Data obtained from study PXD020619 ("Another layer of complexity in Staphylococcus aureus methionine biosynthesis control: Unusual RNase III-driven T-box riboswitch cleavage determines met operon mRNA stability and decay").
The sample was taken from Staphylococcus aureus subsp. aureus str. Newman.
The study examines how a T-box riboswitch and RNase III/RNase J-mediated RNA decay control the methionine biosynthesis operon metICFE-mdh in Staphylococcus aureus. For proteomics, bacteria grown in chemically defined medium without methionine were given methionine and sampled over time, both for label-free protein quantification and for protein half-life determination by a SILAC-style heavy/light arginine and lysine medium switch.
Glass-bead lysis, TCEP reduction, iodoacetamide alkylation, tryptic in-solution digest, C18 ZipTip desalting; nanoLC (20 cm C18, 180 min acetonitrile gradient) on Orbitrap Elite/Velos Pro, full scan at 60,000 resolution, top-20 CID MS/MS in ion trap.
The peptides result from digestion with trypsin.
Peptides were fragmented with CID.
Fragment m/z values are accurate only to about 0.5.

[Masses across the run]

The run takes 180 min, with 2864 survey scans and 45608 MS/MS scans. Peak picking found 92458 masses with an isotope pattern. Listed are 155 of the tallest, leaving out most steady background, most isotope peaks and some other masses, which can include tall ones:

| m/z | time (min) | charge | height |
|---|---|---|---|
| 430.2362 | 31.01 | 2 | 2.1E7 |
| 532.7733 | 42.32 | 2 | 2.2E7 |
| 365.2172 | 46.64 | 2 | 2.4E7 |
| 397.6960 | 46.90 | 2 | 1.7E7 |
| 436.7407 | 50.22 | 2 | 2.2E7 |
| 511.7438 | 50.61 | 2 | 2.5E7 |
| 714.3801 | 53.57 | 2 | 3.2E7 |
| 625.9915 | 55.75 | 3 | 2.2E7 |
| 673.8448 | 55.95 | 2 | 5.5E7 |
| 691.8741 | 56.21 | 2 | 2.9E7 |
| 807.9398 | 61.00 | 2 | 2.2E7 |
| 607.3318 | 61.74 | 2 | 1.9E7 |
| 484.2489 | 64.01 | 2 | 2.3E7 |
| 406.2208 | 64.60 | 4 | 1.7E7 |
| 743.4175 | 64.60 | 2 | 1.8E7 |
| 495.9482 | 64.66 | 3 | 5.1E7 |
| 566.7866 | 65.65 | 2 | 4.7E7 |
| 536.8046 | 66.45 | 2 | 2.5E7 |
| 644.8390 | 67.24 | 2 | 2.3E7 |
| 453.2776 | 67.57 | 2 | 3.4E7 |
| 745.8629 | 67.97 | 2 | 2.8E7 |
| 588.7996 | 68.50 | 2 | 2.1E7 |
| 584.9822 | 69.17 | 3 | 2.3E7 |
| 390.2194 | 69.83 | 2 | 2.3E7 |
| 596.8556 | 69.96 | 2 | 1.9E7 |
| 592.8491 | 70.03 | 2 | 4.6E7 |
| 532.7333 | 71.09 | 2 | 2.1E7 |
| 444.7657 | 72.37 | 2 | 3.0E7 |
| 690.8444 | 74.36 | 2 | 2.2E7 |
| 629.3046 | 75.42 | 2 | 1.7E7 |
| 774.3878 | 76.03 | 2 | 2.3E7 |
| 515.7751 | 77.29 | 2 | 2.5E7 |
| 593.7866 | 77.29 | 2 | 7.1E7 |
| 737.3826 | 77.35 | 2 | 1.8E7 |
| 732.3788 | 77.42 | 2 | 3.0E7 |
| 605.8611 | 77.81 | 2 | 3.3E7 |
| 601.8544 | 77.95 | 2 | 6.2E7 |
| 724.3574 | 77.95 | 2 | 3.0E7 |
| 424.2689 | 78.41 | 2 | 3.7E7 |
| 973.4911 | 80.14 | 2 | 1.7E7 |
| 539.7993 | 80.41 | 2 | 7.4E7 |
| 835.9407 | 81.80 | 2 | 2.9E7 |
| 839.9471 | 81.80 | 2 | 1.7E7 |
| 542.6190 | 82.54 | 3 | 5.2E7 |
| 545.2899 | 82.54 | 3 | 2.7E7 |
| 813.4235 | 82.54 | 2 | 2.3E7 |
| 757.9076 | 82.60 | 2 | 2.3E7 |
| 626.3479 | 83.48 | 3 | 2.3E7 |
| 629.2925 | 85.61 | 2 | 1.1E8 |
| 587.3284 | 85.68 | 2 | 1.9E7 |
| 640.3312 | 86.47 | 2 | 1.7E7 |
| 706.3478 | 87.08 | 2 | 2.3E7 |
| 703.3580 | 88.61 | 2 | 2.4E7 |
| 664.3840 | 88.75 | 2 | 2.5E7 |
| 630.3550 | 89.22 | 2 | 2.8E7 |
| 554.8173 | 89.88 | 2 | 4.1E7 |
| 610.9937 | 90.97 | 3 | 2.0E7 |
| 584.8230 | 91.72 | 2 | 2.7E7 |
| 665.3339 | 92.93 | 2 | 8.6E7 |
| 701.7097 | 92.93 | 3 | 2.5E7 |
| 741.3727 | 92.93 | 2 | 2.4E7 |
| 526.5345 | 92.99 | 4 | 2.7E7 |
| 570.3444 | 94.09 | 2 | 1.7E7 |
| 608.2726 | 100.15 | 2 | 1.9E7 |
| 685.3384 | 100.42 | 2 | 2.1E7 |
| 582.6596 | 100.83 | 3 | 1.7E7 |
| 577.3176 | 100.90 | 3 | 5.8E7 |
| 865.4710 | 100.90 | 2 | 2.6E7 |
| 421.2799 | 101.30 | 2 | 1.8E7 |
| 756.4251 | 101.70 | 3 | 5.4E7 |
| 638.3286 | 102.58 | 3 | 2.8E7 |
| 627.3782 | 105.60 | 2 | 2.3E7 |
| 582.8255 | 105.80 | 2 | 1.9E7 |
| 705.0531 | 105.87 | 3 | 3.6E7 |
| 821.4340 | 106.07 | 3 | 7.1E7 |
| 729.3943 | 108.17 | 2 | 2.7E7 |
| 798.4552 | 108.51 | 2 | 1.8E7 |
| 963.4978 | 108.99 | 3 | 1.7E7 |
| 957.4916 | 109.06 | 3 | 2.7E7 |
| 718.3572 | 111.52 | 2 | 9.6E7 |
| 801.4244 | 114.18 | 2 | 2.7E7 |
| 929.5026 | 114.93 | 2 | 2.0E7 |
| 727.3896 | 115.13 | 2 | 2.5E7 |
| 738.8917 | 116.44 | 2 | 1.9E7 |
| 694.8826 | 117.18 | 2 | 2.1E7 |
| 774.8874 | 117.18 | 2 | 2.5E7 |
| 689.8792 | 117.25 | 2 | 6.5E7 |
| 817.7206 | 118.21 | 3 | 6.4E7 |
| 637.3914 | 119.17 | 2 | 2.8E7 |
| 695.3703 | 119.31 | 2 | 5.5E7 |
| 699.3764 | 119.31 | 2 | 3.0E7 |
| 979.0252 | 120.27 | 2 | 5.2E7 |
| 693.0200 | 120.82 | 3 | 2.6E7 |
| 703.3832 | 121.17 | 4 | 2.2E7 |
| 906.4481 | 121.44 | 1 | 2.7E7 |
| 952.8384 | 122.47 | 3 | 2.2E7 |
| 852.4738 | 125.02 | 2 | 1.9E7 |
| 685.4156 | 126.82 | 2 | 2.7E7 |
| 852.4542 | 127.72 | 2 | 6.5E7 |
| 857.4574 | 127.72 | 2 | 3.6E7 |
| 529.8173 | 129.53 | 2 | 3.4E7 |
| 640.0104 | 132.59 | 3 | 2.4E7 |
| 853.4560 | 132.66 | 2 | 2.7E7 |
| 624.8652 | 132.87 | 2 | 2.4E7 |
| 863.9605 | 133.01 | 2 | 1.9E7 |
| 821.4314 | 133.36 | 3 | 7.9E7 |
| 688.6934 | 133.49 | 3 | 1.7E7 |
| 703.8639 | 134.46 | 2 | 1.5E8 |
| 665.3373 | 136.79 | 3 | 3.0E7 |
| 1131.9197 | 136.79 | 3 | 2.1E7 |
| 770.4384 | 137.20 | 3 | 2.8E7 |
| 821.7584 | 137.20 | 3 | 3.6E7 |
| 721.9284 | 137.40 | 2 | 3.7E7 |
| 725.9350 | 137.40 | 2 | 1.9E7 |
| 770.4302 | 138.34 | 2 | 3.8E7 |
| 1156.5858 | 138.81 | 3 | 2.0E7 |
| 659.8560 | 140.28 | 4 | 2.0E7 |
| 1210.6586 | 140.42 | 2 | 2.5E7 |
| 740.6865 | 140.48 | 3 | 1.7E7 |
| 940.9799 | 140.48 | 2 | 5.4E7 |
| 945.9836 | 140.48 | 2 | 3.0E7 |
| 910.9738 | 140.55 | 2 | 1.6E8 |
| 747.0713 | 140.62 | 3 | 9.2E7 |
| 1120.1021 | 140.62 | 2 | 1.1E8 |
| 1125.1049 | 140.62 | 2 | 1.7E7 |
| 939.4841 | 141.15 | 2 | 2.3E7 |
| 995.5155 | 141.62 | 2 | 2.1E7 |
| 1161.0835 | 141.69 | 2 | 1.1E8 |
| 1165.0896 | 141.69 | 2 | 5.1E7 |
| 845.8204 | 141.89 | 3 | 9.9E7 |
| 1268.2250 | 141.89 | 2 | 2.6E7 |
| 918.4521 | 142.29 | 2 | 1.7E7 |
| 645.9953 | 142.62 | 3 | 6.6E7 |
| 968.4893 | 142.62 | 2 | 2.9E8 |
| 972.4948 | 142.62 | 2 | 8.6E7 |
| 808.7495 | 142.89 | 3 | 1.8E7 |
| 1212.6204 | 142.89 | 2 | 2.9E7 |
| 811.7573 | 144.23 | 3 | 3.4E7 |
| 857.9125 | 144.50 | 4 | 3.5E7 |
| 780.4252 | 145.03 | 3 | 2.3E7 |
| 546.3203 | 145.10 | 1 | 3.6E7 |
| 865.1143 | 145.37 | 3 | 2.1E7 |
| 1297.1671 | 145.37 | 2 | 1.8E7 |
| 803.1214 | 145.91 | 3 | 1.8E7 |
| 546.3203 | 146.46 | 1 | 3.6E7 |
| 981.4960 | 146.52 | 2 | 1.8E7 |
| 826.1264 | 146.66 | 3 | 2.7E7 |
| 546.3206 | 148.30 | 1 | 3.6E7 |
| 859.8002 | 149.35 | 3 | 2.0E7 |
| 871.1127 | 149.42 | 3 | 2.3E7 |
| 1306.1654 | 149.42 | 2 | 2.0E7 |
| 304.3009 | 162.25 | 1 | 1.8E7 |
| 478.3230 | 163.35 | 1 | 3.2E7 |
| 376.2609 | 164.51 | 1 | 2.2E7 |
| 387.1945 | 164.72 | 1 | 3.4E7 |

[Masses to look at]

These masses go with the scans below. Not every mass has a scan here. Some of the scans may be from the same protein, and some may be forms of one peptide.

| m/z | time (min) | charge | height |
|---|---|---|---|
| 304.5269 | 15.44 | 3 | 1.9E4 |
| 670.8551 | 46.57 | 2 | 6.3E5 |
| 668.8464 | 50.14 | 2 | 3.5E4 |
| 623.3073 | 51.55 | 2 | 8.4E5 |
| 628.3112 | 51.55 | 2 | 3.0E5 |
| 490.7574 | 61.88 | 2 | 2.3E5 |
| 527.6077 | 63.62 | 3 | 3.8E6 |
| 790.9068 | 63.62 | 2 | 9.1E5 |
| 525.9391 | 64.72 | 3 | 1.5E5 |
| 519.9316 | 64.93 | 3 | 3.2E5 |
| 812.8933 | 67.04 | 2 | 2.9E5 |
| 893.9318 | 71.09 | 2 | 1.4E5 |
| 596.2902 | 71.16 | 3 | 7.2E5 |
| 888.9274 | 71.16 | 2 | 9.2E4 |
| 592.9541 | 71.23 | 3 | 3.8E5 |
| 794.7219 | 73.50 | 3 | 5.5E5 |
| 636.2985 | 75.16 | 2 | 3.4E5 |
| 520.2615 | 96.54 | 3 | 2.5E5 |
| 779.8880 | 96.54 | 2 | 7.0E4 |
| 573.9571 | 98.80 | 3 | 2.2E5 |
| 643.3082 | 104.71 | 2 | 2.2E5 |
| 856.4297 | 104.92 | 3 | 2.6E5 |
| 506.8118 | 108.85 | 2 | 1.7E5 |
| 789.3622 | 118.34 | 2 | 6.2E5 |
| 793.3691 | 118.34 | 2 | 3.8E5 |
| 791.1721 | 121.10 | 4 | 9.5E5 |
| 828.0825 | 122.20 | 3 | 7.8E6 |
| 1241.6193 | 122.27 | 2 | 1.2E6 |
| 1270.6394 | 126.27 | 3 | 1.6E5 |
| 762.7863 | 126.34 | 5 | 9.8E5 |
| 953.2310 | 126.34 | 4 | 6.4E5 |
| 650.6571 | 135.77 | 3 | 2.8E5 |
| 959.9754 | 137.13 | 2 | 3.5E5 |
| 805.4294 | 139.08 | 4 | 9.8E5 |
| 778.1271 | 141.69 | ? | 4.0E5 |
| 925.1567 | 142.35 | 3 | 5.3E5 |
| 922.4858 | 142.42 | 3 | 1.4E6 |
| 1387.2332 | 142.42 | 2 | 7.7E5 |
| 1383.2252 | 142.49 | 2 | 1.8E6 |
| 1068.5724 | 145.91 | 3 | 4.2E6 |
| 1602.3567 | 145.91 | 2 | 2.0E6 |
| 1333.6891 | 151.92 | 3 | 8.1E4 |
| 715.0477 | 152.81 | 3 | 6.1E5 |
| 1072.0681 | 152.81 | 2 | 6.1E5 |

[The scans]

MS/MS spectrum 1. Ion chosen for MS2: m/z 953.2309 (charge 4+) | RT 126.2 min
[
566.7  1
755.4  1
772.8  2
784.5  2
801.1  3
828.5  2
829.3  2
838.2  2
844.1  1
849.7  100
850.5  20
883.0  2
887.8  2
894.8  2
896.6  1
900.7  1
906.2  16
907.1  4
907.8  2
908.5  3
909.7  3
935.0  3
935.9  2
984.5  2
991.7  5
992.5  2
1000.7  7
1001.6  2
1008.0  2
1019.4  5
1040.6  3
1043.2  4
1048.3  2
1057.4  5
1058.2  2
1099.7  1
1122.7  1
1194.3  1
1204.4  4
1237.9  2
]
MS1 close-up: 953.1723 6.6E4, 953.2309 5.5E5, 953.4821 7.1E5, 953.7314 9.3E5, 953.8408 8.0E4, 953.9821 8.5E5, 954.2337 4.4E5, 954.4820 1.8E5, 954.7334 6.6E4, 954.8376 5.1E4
Assignments: 1040.6 y9, 801.1 y15++, 849.7 y16++, 906.2 y17++, 1000.7 b19++, 935.0 b18-H2O++, 991.7 b19-H2O++
Possible identities:
#1 VTVDVGIAEAKPEDYDALLIPGGFSPDHLRGDTEGR 0.90

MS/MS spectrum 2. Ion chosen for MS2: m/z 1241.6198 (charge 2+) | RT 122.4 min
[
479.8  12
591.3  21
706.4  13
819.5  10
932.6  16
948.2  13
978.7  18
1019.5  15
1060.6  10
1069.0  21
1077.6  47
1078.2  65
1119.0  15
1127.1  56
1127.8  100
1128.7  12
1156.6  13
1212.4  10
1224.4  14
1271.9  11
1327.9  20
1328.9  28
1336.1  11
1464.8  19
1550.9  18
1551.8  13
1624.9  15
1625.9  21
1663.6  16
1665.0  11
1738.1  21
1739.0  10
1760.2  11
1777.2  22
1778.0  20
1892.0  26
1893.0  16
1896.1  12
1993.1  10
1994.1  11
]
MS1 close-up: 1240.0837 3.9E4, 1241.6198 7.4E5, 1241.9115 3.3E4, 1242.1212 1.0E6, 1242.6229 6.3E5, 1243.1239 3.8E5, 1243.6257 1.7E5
Assignments: 591.3 y5, 706.4 y6, 819.5 y7, 932.6 y8, 1327.9 y12, 1464.8 y13, 1624.9 y14, 1738.1 y15, 978.7 y17++, 1077.6 y19++, 1127.1 y20++, 1550.9 b14, 1892.0 b17, 1993.1 b18, 1156.6 y10-NH3, 1551.8 b14 isotope, 1739.0 y15 isotope, 1893.0 b17 isotope, 1994.1 b18 isotope
Possible identities:
#1 NDVPTFAIC(cam)HGPQILIDTDDLK 0.99

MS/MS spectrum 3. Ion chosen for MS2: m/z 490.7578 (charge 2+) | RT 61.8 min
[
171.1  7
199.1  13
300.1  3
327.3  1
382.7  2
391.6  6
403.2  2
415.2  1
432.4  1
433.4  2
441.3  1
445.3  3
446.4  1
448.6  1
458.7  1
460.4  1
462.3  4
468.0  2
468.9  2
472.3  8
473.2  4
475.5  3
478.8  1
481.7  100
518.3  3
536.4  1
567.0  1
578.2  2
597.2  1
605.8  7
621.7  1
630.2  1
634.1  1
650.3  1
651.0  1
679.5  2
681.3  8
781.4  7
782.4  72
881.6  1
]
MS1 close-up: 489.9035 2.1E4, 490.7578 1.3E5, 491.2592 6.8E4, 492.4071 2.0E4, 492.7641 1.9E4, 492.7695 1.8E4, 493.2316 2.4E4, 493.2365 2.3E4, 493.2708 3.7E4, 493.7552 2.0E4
Assignments: 518.3 y4, 681.3 y5, 782.4 y6, 391.6 y6++, 199.1 b2, 300.1 b3, 445.3 b4-H2O, 171.1 a2, 481.7 prec-H2O++
Possible identities:
#1 VVTYDFAR(+10) 0.99

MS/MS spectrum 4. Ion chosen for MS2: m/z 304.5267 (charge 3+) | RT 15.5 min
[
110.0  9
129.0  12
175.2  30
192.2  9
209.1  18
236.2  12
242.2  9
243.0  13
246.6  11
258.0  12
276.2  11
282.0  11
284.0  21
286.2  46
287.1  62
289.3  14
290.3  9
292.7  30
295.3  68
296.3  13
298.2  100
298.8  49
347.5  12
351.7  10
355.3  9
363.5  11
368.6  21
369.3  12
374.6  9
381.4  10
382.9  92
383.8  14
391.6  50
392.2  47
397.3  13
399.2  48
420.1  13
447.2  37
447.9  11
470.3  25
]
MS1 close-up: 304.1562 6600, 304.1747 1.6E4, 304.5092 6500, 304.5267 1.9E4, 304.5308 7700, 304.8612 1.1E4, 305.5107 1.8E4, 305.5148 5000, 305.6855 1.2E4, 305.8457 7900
Assignments: 284.0 y2, 392.2 y7++, 298.8 prec-H2O+++, 110.0 imm(H)
Possible identities:
#1 KSVTLVHK 0.90

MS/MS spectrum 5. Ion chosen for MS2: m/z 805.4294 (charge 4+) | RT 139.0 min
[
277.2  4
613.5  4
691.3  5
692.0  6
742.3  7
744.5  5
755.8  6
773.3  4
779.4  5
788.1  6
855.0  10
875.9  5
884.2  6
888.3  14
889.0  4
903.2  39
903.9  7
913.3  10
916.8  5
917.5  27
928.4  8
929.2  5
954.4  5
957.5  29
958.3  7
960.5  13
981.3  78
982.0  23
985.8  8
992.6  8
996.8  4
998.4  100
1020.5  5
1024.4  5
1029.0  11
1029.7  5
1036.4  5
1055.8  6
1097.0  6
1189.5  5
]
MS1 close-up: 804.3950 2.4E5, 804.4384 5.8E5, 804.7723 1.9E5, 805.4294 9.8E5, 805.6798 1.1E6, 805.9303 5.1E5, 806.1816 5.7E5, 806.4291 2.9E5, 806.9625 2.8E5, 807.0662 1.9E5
Assignments: 742.3 y6, 855.0 y14++, 928.4 y15++, 985.8 y16++, 1029.0 y17++, 1189.5 b21++, 913.3 b24+++, 960.5 b9-H2O
Possible identities:
#1 K(+8)LINESGIDLASNFDNR(+10)PFIDVFLEPTK(+8) 0.70

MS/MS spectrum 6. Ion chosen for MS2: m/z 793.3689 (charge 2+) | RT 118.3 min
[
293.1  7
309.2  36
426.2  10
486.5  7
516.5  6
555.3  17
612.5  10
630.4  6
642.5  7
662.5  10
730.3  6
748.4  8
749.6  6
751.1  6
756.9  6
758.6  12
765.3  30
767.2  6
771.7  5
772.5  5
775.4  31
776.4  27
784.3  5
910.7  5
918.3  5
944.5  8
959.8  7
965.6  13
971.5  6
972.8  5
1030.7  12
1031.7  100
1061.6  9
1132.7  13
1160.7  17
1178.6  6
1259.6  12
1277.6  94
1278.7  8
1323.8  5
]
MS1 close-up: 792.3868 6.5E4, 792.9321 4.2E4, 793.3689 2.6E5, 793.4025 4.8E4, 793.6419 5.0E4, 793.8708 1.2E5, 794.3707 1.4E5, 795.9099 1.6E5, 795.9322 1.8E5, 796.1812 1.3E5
Assignments: 309.2 y3, 642.5 y6, 1031.7 y9, 516.5 y9++, 1160.7 y10, 1323.8 y11, 662.5 y11++, 426.2 b3, 555.3 b4, 944.5 b7, 1178.6 b9, 1277.6 b10, 1259.6 b10-H2O, 1278.7 b10 isotope
Possible identities:
#1 DFYEPYESFVPGK(+8) 0.99

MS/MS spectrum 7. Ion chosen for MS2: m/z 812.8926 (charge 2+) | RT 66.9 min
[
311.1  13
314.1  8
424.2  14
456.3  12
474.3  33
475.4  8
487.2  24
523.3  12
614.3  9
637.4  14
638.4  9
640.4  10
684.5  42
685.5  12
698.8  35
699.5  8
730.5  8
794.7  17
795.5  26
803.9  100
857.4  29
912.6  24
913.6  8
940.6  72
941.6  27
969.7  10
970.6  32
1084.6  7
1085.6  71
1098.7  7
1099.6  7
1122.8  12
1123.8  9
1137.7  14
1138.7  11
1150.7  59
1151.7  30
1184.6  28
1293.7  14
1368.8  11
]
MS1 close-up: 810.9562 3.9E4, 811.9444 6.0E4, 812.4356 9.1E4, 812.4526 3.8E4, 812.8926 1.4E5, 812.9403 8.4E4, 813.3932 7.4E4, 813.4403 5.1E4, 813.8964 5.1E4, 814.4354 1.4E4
Assignments: 314.1 y2, 614.3 y5, 857.4 y7, 970.6 y8, 1085.6 y9, 1184.6 y10, 1368.8 y12, 640.4 y11-H2O++, 311.1 b3-NH3, 424.2 b4-NH3, 523.3 b5-NH3, 637.4 b6-H2O, 1293.7 b12-H2O, 803.9 prec-H2O++
Possible identities:
#1 QQALVDINEANDER(+10) 0.99

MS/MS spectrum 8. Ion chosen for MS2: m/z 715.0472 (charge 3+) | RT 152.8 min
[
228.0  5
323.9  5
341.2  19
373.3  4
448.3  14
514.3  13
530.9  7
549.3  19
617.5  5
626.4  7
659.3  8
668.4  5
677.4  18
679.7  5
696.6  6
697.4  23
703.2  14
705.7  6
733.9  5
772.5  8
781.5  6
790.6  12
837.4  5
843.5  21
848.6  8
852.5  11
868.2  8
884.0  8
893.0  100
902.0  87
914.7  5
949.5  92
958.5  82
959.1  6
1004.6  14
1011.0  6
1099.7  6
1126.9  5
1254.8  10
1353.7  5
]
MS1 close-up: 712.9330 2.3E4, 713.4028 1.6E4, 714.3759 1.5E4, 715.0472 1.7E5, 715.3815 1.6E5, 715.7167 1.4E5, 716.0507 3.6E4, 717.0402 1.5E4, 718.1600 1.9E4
Assignments: 448.3 y4, 549.3 y5, 677.4 y6, 790.6 y7, 1004.6 y9, 703.2 y13++, 852.5 y16++, 902.0 y17++, 958.5 y18++, 341.2 b3, 626.4 b6, 514.3 b10++, 1254.8 b12, 1353.7 b13, 733.9 b14++, 848.6 b16++, 373.3 y3-H2O, 772.5 y7-H2O, 1099.7 y10-H2O, 843.5 y16-H2O++, 893.0 y17-H2O++, 949.5 y18-H2O++, 668.4 b13-H2O++, 868.2 b17-H2O++
Possible identities:
#1 NLIVDALDATLDVLQTGDTR 0.99

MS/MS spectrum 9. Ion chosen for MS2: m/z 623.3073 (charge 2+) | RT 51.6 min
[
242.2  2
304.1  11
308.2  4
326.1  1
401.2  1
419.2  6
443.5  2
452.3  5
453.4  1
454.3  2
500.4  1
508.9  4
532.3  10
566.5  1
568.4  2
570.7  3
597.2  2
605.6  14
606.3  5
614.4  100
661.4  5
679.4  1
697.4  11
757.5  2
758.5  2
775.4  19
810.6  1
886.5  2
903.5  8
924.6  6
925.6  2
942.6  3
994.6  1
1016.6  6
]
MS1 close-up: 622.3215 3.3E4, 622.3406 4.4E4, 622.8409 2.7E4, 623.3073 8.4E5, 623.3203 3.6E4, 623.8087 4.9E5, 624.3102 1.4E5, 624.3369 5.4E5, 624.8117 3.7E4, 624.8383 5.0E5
Assignments: 304.1 y2, 419.2 y3, 532.3 y4, 661.4 y5, 775.4 y6, 903.5 y7, 452.3 y7++, 1016.6 y8, 508.9 y8++, 942.6 b8, 886.5 y7-NH3, 454.3 b4-NH3, 697.4 b6-NH3, 924.6 b8-H2O, 614.4 prec-H2O++
Possible identities:
#1 QTIQNELDER 0.99

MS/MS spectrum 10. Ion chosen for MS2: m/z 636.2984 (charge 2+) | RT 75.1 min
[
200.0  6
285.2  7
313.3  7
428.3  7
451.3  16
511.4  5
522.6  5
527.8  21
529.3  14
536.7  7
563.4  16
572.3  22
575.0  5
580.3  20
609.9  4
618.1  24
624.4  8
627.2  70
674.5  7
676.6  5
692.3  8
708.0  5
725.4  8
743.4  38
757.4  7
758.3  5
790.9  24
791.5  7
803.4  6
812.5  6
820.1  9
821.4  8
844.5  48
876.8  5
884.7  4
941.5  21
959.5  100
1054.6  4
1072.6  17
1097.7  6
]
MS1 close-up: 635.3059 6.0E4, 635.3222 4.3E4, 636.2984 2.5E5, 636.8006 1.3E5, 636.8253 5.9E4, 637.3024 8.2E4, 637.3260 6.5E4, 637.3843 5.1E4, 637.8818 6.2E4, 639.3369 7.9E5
Assignments: 451.3 y3, 580.3 y4, 743.4 y5, 844.5 y6, 959.5 y7, 1072.6 y8, 572.3 y9++, 313.3 b4, 428.3 b5, 529.3 b6, 692.3 b7, 1097.7 b10, 725.4 y5-H2O, 941.5 y7-H2O, 1054.6 y8-H2O, 527.8 y8-H2O++, 511.4 b6-H2O, 674.5 b7-H2O, 803.4 b8-H2O, 285.2 a4, 563.4 y4-NH3 or y9-H2O++, 627.2 prec-H2O++
Possible identities:
#1 GAALDTYEFER 0.99

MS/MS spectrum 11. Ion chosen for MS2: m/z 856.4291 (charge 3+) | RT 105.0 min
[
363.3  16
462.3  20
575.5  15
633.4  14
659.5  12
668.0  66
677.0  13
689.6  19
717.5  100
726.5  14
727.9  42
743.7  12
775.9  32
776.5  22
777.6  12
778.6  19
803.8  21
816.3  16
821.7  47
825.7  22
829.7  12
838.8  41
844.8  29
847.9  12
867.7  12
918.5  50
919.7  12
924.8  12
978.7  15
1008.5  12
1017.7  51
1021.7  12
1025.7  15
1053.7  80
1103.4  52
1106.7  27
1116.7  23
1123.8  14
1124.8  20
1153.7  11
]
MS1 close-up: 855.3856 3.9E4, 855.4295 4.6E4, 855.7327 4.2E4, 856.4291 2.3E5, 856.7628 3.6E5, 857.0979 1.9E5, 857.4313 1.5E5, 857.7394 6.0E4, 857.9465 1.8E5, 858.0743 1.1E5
Assignments: 363.3 y3, 462.3 y4, 575.5 y5, 689.6 y6, 803.8 y7, 918.5 y8, 1017.7 y9, 1116.7 y10, 1021.7 b10, 633.4 b12++, 677.0 b13++, 726.5 b14++, 775.9 b15++, 825.7 b16++, 1053.7 b20++, 1103.4 b21++, 1153.7 b22++, 668.0 b13-H2O++, 717.5 b14-H2O++, 919.7 y8 isotope
Possible identities:
#1 (cam)-DLSNAGAHVVDESVVVDNNIVTSR 0.25
#2 DLSNAGAH(cam)VVDESVVVDNNIVTSR 0.20
Positional isomers that this scan does not fully resolve.

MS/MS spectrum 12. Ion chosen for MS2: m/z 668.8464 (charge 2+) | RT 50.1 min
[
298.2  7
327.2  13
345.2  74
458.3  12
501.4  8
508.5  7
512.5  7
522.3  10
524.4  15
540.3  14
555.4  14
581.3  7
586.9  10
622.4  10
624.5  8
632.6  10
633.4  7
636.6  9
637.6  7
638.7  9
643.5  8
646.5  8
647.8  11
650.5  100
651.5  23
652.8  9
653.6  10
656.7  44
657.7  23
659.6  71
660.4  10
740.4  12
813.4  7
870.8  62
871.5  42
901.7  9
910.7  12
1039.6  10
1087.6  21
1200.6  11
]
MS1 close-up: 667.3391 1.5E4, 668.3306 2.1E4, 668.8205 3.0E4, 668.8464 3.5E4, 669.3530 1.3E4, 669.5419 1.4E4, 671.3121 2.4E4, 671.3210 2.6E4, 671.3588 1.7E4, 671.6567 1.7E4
Assignments: 298.2 y2, 524.4 y4, 653.6 y5, 327.2 y5++, 740.4 y6, 871.5 y7, 1087.6 y9, 1200.6 y10, 813.4 b7, 1039.6 b9, 659.6 prec-H2O++
Possible identities:
#1 K(+8)LSEMSEPELR(+10) 0.99

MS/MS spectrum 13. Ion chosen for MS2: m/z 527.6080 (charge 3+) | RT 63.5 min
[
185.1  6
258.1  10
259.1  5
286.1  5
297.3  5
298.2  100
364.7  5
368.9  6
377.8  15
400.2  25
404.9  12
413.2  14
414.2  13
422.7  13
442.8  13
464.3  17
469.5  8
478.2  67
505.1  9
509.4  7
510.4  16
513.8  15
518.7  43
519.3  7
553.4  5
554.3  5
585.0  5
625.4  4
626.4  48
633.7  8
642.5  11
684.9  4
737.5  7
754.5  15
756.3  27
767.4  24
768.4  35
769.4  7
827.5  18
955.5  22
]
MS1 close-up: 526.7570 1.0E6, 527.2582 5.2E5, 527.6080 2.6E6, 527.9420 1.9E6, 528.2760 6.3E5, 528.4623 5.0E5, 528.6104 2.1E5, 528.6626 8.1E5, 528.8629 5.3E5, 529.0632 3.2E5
Assignments: 185.1 y1, 298.2 y2, 413.2 y3, 626.4 y5, 754.5 y6, 377.8 y6++, 297.3 b6++, 756.3 b7, 827.5 b8, 955.5 b9, 478.2 b9++, 585.0 b11++, 642.5 b12++, 509.4 y4-H2O, 469.5 b9-H2O++, 518.7 b10-H2O++
Possible identities:
#1 AVHDLGYAQVNDIR(+10) 0.99

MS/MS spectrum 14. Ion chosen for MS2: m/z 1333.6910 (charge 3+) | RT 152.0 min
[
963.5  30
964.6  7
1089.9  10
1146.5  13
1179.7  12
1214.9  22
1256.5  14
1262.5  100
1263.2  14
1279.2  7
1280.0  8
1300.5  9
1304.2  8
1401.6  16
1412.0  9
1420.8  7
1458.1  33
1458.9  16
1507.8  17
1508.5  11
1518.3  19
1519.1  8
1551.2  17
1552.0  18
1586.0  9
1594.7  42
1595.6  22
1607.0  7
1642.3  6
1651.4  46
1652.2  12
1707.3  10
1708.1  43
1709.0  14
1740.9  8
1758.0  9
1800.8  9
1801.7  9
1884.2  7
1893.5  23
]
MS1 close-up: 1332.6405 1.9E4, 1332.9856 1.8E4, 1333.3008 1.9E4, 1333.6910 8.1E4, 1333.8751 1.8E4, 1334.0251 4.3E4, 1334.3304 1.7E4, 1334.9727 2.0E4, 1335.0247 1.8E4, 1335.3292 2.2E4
Assignments: 963.5 y9, 1179.7 y11, 1420.8 y13, 1607.0 y15, 1146.5 y21++, 1280.0 y23++, 1458.1 y26++, 1507.8 y27++, 1551.2 y28++, 1594.7 y29++, 1651.4 y30++, 1708.1 y31++, 1893.5 y35++, 1262.5 y35+++, 1300.5 y36+++, 1518.3 b28++, 1586.0 y29-H2O++, 1642.3 y30-H2O++, 1884.2 y35-H2O++, 1401.6 b26-H2O++ or y25++, 964.6 y9 isotope
Possible identities:
#1 VNPSSVILSSVLMLEHLGWQ(deam)EAADKITDSIEDTIASK selected as M+1 0.90

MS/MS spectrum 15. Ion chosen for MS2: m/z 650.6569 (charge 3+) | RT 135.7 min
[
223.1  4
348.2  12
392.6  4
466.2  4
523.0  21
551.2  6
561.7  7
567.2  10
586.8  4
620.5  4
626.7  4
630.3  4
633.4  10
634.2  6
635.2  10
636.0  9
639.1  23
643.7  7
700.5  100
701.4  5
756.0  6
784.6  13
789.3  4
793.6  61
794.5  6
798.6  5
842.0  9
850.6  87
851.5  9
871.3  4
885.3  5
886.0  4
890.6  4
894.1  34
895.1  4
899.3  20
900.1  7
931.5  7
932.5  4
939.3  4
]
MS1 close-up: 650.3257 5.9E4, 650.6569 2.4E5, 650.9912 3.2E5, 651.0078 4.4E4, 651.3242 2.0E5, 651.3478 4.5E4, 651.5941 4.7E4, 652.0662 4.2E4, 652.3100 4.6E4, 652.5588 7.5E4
Assignments: 348.2 y2, 931.5 y7, 466.2 y7++, 523.0 y8++, 586.8 y9++, 700.5 y11++, 793.6 y12++, 850.6 y13++, 894.1 y14++, 551.2 b4, 630.3 y5-NH3, 223.1 a2, 635.2 y10-H2O++ or y10-NH3++, 784.6 y6 or y12-H2O++, 932.5 y7 isotope
Possible identities:
#1 YSNWLNQLFHGIEYR(+10) 0.99

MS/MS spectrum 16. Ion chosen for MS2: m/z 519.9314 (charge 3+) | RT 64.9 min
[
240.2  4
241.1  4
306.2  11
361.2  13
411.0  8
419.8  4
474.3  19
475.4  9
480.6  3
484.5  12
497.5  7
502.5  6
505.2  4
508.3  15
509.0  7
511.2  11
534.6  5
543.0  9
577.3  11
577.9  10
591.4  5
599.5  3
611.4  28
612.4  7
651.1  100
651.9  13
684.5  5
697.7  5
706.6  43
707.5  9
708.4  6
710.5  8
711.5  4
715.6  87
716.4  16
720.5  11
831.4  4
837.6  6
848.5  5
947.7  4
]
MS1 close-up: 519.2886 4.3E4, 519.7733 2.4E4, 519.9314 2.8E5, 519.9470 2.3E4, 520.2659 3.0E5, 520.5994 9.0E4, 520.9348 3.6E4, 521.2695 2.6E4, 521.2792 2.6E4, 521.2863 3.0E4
Assignments: 474.3 y3, 611.4 y4, 306.2 y4++, 710.5 y5, 419.8 y6++, 484.5 y7++, 577.3 y9++, 651.1 y10++, 715.6 y11++, 591.4 b5, 720.5 b6, 848.5 b7, 543.0 b9++, 599.5 b10++, 706.6 y11-H2O++, 240.2 b2-H2O, 831.4 b7-NH3, 612.4 y4 isotope, 711.5 y5 isotope
Possible identities:
#1 KEFGEEQVHIWR 0.99

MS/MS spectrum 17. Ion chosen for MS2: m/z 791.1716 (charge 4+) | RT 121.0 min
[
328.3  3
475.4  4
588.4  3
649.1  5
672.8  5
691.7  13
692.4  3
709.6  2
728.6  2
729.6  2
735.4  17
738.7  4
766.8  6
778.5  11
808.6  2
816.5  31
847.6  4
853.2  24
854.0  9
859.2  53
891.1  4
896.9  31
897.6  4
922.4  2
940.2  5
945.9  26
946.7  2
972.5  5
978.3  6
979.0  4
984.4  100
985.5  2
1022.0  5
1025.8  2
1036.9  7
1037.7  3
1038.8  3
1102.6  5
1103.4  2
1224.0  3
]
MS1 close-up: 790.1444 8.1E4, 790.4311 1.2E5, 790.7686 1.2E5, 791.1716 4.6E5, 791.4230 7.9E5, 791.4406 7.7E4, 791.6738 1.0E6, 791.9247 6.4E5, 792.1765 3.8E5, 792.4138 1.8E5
Assignments: 728.6 y7, 808.6 y15++, 922.4 y17++, 972.5 y18++, 1036.9 y20++, 691.7 y20+++, 735.4 y21+++, 778.5 y22+++, 816.5 y23+++, 859.2 y24+++, 896.9 y25+++, 945.9 y26+++, 328.3 b3, 475.4 b4, 588.4 b5, 1038.8 b18++, 853.2 y24-H2O+++ or y24-NH3+++
Possible identities:
#1 VIDFLQNEMGATNIRFPETSGIGIKPVSK 0.99

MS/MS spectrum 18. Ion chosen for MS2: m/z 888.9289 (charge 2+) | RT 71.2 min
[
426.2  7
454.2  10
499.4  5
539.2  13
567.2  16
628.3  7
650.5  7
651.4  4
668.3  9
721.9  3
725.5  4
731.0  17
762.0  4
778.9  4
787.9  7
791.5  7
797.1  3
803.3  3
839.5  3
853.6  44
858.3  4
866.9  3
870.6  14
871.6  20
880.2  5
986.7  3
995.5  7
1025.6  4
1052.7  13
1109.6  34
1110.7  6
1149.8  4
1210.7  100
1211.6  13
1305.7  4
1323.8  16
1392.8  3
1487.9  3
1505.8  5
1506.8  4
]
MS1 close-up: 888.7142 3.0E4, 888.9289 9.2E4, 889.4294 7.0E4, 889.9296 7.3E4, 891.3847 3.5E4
Assignments: 499.4 y4, 628.3 y5, 791.5 y6, 995.5 y8, 1052.7 y9, 1109.6 y10, 1210.7 y11, 1323.8 y12, 731.0 y13++, 787.9 y14++, 853.6 y15++, 454.2 b4, 567.2 b5, 668.3 b6, 725.5 b7, 839.5 b9, 986.7 b10, 1149.8 b11, 1392.8 b13, 1505.8 b14, 1305.7 y12-H2O, 650.5 b6-H2O, 1487.9 b14-H2O, 426.2 a4, 539.2 a5, 880.2 prec-H2O++, 1110.7 y10 isotope, 1211.6 y11 isotope, 1506.8 b14 isotope
Possible identities:
#1 AMNHITGGGFYENIPR 0.99

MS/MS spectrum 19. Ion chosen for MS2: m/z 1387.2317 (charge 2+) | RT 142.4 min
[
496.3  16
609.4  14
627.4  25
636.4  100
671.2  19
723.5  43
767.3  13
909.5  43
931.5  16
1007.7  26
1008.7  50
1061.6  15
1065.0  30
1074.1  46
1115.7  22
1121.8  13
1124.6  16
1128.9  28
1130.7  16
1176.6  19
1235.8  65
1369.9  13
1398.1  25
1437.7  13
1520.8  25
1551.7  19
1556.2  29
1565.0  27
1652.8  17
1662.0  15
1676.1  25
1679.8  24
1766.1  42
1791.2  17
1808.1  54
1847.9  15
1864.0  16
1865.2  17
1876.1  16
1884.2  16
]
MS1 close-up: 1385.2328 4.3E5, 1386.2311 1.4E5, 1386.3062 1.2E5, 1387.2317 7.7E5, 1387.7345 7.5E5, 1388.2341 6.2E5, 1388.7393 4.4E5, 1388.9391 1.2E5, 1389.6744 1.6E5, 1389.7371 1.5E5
Assignments: 636.4 y5, 723.5 y6, 909.5 y7, 1008.7 y8, 1121.8 y9, 1235.8 y10, 1565.0 y13, 1679.8 y14, 1808.1 y15, 1074.1 y18++, 1130.7 y19++, 627.4 b6, 1652.8 b15, 1766.1 b16, 1662.0 y14-H2O, 496.3 b5-H2O, 609.4 b6-H2O, 1520.8 b14-H2O, 1847.9 b17-NH3
Possible identities:
#1 TVLAEIPEIQDTEVNIVWSPPWTK(+8) 0.90

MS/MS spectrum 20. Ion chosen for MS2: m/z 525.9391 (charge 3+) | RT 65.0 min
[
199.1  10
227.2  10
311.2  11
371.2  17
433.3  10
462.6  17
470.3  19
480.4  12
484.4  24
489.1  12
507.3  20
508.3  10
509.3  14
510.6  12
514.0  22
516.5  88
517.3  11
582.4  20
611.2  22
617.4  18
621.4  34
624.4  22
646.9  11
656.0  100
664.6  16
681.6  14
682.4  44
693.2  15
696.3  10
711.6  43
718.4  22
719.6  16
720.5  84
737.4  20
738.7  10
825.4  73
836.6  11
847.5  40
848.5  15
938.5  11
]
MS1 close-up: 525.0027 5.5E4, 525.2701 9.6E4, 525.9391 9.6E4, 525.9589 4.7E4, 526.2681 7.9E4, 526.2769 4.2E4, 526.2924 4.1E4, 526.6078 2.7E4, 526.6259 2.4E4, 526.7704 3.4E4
Assignments: 371.2 y2, 484.4 y3, 621.4 y4, 311.2 y4++, 656.0 y10++, 470.3 b4, 696.3 b11++, 646.9 y10-H2O++, 711.6 y11-H2O++, 582.4 y9++ or b5-NH3, 720.5 y5 or y11++
Possible identities:
#1 K(+8)EFGEEQVHIWR(+10) 0.99

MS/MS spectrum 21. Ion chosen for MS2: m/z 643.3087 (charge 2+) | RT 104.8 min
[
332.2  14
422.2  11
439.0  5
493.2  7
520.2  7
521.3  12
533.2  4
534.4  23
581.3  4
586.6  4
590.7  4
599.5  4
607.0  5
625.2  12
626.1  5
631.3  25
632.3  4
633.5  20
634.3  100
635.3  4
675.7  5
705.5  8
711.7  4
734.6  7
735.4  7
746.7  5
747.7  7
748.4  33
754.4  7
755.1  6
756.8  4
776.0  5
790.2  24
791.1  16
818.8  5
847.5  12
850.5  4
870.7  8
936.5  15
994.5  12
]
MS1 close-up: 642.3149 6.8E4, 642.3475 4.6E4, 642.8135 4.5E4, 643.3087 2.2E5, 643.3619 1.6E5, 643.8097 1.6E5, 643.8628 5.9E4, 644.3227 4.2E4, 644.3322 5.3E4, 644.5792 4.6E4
Assignments: 332.2 y2, 534.4 y4, 633.5 y5, 748.4 y6, 847.5 y7, 994.5 y8, 422.2 b3-NH3, 520.2 b4-H2O, 521.3 b4-NH3, 735.4 b6-NH3, 936.5 b8-H2O, 634.3 prec-H2O++
Possible identities:
#1 QYFVDVSDFR(+10) 0.99

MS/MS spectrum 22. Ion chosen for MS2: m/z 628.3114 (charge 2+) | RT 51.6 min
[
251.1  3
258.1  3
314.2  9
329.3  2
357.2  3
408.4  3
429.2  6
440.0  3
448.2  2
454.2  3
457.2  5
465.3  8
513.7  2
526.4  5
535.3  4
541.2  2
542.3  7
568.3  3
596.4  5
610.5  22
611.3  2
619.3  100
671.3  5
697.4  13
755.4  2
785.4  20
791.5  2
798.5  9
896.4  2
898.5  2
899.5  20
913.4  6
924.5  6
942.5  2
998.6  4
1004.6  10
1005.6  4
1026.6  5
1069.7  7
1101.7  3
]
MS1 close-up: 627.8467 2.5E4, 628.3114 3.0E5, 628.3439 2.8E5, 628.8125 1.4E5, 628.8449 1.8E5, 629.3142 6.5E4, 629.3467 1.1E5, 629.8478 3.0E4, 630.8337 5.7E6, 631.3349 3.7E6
Relative to scan 9, this peptide measures about 10.01 Da heavier. Shared peaks include that scan's b8. Shifted by that mass: scan 9's y2 to 314.2, y3 to 429.2, y4 to 542.3, y5 to 671.3, y6 to 785.4.
Assignments: 314.2 y2, 429.2 y3, 542.3 y4, 671.3 y5, 785.4 y6, 913.4 y7, 1026.6 y8, 942.5 b8, 896.4 y7-NH3, 454.2 b4-NH3, 568.3 b5-NH3, 697.4 b6-NH3, 924.5 b8-H2O, 619.3 prec-H2O++
Possible identities:
#1 QTIQNELDER(+10) 0.99

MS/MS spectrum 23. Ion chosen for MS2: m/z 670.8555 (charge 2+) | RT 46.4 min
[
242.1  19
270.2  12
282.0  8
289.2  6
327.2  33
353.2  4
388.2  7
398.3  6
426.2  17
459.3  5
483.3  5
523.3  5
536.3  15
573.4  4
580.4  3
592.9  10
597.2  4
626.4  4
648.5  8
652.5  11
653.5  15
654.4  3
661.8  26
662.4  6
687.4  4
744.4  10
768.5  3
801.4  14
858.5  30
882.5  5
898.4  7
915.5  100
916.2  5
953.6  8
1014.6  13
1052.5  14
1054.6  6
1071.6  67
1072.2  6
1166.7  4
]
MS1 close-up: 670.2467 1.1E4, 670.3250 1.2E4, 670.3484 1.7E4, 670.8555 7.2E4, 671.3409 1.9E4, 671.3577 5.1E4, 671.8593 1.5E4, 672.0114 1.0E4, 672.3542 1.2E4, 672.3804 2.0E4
Assignments: 426.2 y3, 626.4 y5, 915.5 b9, 1166.7 b11, 898.4 b9-NH3, 459.3 a5, 687.4 a7, 661.8 prec-H2O++
Possible identities:
#1 KGGPFIDSLNHR 0.65

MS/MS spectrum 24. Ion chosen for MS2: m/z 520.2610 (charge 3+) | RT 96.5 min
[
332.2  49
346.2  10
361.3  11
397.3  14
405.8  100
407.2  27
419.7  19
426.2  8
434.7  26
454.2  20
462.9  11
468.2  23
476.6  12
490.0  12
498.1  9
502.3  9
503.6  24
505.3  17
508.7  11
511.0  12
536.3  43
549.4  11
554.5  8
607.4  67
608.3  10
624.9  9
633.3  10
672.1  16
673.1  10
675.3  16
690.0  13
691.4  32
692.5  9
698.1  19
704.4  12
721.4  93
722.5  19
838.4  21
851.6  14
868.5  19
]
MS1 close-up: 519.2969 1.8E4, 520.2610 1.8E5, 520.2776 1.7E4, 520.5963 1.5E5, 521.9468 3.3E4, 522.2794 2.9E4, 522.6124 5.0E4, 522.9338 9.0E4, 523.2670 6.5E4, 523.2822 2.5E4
Assignments: 407.2 y3, 536.3 y4, 607.4 y5, 721.4 y6, 361.3 y6++, 868.5 y7, 434.7 y7++, 691.4 b5, 346.2 b5++, 838.4 b6, 419.7 b6++, 633.3 b10++, 704.4 y6-NH3, 608.3 y5 isotope, 692.5 b5 isotope, 722.5 y6 isotope
Possible identities:
#1 YNHYLFNAELFK 0.99

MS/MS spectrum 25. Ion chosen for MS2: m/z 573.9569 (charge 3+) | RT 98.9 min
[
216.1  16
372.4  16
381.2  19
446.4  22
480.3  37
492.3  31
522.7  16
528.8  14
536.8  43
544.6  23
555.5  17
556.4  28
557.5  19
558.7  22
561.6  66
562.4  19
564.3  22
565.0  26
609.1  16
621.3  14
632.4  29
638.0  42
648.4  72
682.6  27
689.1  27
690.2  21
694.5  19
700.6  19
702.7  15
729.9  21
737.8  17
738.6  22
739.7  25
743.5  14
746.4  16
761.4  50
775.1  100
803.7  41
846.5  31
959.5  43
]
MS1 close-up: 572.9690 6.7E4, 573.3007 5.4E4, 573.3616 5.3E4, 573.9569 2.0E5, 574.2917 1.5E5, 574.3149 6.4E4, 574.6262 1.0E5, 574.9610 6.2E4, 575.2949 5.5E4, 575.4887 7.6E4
Assignments: 446.4 y4, 561.6 y5, 648.4 y6, 761.4 y7, 381.2 y7++, 846.5 b7, 959.5 b8, 480.3 b8++, 536.8 b9++, 638.0 b11++, 694.5 b12++, 729.9 b13++, 372.4 y7-H2O++, 632.4 a5, 562.4 y5 isotope
Possible identities:
#1 WTKEDDAILSDLASR 0.99

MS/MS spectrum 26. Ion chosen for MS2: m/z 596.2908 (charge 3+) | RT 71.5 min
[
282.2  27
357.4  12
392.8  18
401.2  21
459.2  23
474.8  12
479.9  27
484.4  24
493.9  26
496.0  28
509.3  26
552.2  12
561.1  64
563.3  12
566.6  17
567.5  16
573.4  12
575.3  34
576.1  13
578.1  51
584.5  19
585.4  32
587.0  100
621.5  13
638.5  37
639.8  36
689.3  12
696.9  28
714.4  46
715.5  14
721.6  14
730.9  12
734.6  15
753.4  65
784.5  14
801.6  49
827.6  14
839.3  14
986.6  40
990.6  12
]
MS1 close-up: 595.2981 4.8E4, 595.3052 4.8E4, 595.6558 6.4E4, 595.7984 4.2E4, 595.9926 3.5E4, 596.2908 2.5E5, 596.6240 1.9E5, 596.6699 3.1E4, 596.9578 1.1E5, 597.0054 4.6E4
Compared with scan 18, the neutral mass is about 10.01 Da heavier. Recurring here: scan 18's b9 and b10. Shifted by that mass: that scan's y4 to 509.3, y5 to 638.5, y6 to 801.6.
Assignments: 282.2 y2, 509.3 y4, 638.5 y5, 801.6 y6, 474.8 y7++, 839.3 b9, 986.6 b10, 493.9 b10++, 575.3 b11++, 639.8 b12++, 696.9 b13++, 753.4 b14++, 621.5 y5-NH3, 566.6 b11-H2O++
Possible identities:
#1 AMNHITGGGFYENIPR(+10) 0.90

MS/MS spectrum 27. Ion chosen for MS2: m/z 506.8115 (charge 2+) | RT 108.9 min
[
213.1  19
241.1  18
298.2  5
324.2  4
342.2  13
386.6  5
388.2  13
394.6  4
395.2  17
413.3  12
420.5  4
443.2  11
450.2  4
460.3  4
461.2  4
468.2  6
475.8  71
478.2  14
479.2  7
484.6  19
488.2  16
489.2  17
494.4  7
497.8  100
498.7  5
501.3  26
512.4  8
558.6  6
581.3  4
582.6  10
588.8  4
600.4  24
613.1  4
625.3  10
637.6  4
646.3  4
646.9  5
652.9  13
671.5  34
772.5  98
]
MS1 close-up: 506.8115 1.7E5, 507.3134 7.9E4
Assignments: 388.2 y3, 501.3 y4, 600.4 y5, 671.5 y6, 772.5 y7, 443.2 y8++, 241.1 b2, 342.2 b3, 413.3 b4, 512.4 b5, 625.3 b6, 324.2 b3-H2O, 395.2 b4-H2O, 494.4 b5-H2O, 213.1 a2, 497.8 prec-H2O++
Possible identities:
#1 (+26)-TLTAVLNVR 0.85

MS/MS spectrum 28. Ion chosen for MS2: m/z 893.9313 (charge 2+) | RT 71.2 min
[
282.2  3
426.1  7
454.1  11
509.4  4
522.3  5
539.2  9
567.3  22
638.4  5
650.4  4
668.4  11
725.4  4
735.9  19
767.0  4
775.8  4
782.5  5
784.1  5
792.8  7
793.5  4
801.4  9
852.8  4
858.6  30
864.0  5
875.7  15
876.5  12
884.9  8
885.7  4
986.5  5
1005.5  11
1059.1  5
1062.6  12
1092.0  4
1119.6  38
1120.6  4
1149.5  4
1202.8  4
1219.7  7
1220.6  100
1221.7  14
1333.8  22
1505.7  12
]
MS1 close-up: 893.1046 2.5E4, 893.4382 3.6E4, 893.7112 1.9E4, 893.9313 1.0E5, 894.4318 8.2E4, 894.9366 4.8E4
The same neutral mass as scan 26, at another charge and at about the same time. Shared peaks include scan 26's b10, y2, y4, y5 and y6.
Assignments: 282.2 y2, 509.4 y4, 638.4 y5, 801.4 y6, 1005.5 y8, 1062.6 y9, 1119.6 y10, 1220.6 y11, 1333.8 y12, 735.9 y13++, 858.6 y15++, 454.1 b4, 567.3 b5, 668.4 b6, 725.4 b7, 782.5 b8, 986.5 b10, 1149.5 b11, 1505.7 b14, 1202.8 y11-H2O, 784.1 y14-H2O++, 650.4 b6-H2O, 426.1 a4, 539.2 a5, 884.9 prec-H2O++, 1120.6 y10 isotope, 1221.7 y11 isotope
Possible identities:
#1 AMNHITGGGFYENIPR(+10) 0.99

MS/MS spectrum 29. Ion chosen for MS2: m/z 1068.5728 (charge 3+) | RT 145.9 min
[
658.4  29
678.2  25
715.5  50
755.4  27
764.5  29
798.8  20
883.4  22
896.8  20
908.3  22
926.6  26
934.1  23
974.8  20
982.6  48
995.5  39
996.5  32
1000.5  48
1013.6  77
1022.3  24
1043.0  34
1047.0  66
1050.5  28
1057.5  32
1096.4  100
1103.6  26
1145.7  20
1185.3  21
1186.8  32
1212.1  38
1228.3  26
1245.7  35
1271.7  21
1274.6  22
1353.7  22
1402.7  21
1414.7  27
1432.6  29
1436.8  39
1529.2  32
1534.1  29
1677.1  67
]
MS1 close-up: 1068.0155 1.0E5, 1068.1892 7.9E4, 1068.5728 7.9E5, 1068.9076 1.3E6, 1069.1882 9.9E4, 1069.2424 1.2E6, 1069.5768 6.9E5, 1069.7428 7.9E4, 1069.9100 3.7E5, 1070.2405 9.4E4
Assignments: 658.4 y5, 715.5 y6, 1000.5 y9, 1057.5 y10, 764.5 y14++, 1096.4 y20++, 1145.7 y21++, 1402.7 y26++, 1013.6 b10, 1353.7 b13, 1245.7 b24++, 1529.2 b29++, 995.5 b10-H2O
Possible identities:
#1 ITQGTEGLNVPNEPIIPFIIGDGIGPDIWK 0.90

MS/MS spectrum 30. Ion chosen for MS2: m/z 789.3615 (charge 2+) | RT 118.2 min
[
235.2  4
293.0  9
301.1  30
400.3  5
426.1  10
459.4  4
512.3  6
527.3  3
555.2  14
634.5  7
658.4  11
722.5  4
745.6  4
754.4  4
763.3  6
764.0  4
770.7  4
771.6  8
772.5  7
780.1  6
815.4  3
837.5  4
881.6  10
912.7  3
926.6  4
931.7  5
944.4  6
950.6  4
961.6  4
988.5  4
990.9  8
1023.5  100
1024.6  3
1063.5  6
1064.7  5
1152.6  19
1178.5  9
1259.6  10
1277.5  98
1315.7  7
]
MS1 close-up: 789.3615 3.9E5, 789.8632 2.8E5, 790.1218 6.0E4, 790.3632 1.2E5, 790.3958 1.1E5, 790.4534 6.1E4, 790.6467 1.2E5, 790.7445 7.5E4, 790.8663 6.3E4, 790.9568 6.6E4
Against scan 6, the neutral mass is about 8.01 Da lighter. Shared peaks include that scan's b3, b4, b7, b9 and b10. Moved by the same mass, divided by the ion's charge: that scan's y3 to 301.1, y6 to 634.5, y9 to 1023.5, y9++ to 512.3, y10 to 1152.6.
Assignments: 301.1 y3, 400.3 y4, 634.5 y6, 763.3 y7, 926.6 y8, 1023.5 y9, 512.3 y9++, 1152.6 y10, 1315.7 y11, 658.4 y11++, 426.1 b3, 555.2 b4, 815.4 b6, 944.4 b7, 1178.5 b9, 1277.5 b10, 1259.6 b10-H2O, 235.2 a2, 527.3 a4, 1024.6 y9 isotope
Possible identities:
#1 DFYEPYESFVPGK 0.99

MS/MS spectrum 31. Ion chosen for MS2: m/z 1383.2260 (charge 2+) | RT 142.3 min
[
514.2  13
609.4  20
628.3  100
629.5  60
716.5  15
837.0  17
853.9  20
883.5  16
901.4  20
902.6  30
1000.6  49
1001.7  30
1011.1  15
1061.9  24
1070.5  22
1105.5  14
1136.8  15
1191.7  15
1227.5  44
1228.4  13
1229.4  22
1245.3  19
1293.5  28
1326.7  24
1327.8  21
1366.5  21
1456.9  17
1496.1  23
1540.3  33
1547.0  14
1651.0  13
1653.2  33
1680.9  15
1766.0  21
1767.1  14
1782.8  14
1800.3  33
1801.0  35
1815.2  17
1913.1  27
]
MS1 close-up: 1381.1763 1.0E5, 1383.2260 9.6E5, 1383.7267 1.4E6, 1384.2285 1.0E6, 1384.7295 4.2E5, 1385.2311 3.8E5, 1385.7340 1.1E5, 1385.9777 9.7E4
Compared with scan 19, the neutral mass is about 8.01 Da lighter. Recurring here: scan 19's b16. Moved by the same mass: that scan's y5 to 628.3, y7 to 901.4, y8 to 1000.6, y10 to 1227.5, y15 to 1800.3.
Assignments: 628.3 y5, 901.4 y7, 1000.6 y8, 1227.5 y10, 1326.7 y11, 1800.3 y15, 1913.1 y16, 514.2 b5, 1766.0 b16, 883.5 y7-H2O, 609.4 b6-H2O, 1191.7 b11-H2O, 1001.7 y8 isotope, 1228.4 y10 isotope, 1327.8 y11 isotope, 1767.1 b16 isotope
Possible identities:
#1 TVLAEIPEIQDTEVNIVWSPPWTK 0.90

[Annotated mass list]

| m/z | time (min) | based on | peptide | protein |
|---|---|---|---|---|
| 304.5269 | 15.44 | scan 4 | KSVTLVHK | icd |
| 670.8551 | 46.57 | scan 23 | KGGPFIDSLNHR (uncertain) | Uncharacterized protein (A0A0H3K6H8), if the peptide is right |
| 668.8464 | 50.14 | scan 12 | K(+8)LSEMSEPELR(+10) | Uncharacterized protein (A0A0H3K924) |
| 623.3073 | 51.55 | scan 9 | QTIQNELDER | pheS |
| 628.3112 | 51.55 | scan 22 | QTIQNELDER(+10) | pheS |
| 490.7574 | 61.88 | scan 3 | VVTYDFAR(+10) | icd |
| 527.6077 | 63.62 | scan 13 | AVHDLGYAQVNDIR(+10) | purS |
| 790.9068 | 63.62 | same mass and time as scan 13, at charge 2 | AVHDLGYAQVNDIR(+10) | purS |
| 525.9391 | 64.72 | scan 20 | K(+8)EFGEEQVHIWR(+10) | gpmA |
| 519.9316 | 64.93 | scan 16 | KEFGEEQVHIWR | gpmA |
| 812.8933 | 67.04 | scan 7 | QQALVDINEANDER(+10) | pheS |
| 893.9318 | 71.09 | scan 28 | AMNHITGGGFYENIPR(+10) | purM |
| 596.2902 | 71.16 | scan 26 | AMNHITGGGFYENIPR(+10) | purM |
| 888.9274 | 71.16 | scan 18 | AMNHITGGGFYENIPR | purM |
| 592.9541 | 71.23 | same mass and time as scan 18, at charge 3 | AMNHITGGGFYENIPR | purM |
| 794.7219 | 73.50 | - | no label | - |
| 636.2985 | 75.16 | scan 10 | GAALDTYEFER | D-lactate dehydrogenase (A0A0H3KAJ0) |
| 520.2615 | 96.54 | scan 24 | YNHYLFNAELFK | D-lactate dehydrogenase (A0A0H3KAJ0) |
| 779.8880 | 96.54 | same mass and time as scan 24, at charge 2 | YNHYLFNAELFK | D-lactate dehydrogenase (A0A0H3KAJ0) |
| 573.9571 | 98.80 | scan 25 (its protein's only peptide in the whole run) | WTKEDDAILSDLASR | Uncharacterized protein (A0A0H3K6J3) (rests on one peptide) |
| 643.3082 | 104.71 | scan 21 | QYFVDVSDFR(+10) | Uncharacterized protein (A0A0H3K6H8) |
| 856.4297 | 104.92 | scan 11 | (cam)-DLSNAGAHVVDESVVVDNNIVTSR (only a guess) | SAV1875, if the peptide is right |
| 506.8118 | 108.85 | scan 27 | (+26)-TLTAVLNVR | SAV1875 |
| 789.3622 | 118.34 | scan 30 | DFYEPYESFVPGK | Uncharacterized protein (A0A0H3K6H8) |
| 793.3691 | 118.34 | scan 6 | DFYEPYESFVPGK(+8) | Uncharacterized protein (A0A0H3K6H8) |
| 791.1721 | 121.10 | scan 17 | VIDFLQNEMGATNIRFPETSGIGIKPVSK | icd |
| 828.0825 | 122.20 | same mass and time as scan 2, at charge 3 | NDVPTFAIC(cam)HGPQILIDTDDLK | SAV1875 |
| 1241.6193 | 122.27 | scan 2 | NDVPTFAIC(cam)HGPQILIDTDDLK | SAV1875 |
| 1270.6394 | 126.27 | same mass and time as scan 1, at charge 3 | VTVDVGIAEAKPEDYDALLIPGGFSPDHLRGDTEGR | SAV1875 |
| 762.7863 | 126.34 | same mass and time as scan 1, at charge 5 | VTVDVGIAEAKPEDYDALLIPGGFSPDHLRGDTEGR | SAV1875 |
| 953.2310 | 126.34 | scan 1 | VTVDVGIAEAKPEDYDALLIPGGFSPDHLRGDTEGR | SAV1875 |
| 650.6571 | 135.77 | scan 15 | YSNWLNQLFHGIEYR(+10) | Allophanate hydrolase subunit 2 (A0A0H3KF20) |
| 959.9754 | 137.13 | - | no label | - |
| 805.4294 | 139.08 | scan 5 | K(+8)LINESGIDLASNFDNR(+10)PFIDVFLEPTK(+8) (uncertain) | purM, if the peptide is right |
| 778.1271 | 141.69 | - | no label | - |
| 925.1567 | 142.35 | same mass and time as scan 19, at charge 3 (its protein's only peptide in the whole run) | TVLAEIPEIQDTEVNIVWSPPWTK(+8) | MIP18 family-like domain-containing protein (A0A0H3KBT0) (rests on one peptide) |
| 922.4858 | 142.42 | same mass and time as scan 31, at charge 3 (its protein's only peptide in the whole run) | TVLAEIPEIQDTEVNIVWSPPWTK | MIP18 family-like domain-containing protein (A0A0H3KBT0) (rests on one peptide) |
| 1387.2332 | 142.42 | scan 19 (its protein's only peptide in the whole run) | TVLAEIPEIQDTEVNIVWSPPWTK(+8) | MIP18 family-like domain-containing protein (A0A0H3KBT0) (rests on one peptide) |
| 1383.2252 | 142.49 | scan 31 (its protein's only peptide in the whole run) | TVLAEIPEIQDTEVNIVWSPPWTK | MIP18 family-like domain-containing protein (A0A0H3KBT0) (rests on one peptide) |
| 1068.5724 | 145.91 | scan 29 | ITQGTEGLNVPNEPIIPFIIGDGIGPDIWK | icd |
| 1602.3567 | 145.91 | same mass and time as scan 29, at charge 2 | ITQGTEGLNVPNEPIIPFIIGDGIGPDIWK | icd |
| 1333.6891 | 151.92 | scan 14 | VNPSSVILSSVLMLEHLGWQ(deam)EAADKITDSIEDTIASK selected as M+1 | icd |
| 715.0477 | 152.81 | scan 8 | NLIVDALDATLDVLQTGDTR | D-lactate dehydrogenase (A0A0H3KAJ0) |
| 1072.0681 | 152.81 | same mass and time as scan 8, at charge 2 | NLIVDALDATLDVLQTGDTR | D-lactate dehydrogenase (A0A0H3KAJ0) |

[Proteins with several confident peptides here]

- Scans 1, 2 and 27: 3 peptides of Uncharacterized protein SAV1875 (SAV1875, P0A0K0). These scans cover residues 51-86, 97-118 and 121-129 of its 171 residues. Scan 11 may belong here too.
- Scans 3, 4, 14, 17 and 29: 5 peptides of Isocitrate dehydrogenase [NADP] (icd, P65099). These scans cover residues 6-35, 165-193, 213-220 and 356-400 of its 422 residues.
- Scans 6, 21 and 30: 2 peptides of Uncharacterized protein (NWMN_0191, A0A0H3K6H8). These scans cover residues 448-457 and 502-514 of its 562 residues. Scan 23 may belong here too.
- Scans 7, 9 and 22: 2 peptides of Phenylalanine--tRNA ligase alpha subunit (pheS, A6QG39). These scans cover residues 12-25 and 68-77 of its 352 residues.
- Scans 8, 10 and 24: 3 peptides of D-lactate dehydrogenase (NWMN_2459, A0A0H3KAJ0). These scans cover residues 213-224, 257-267 and 309-328 of its 332 residues.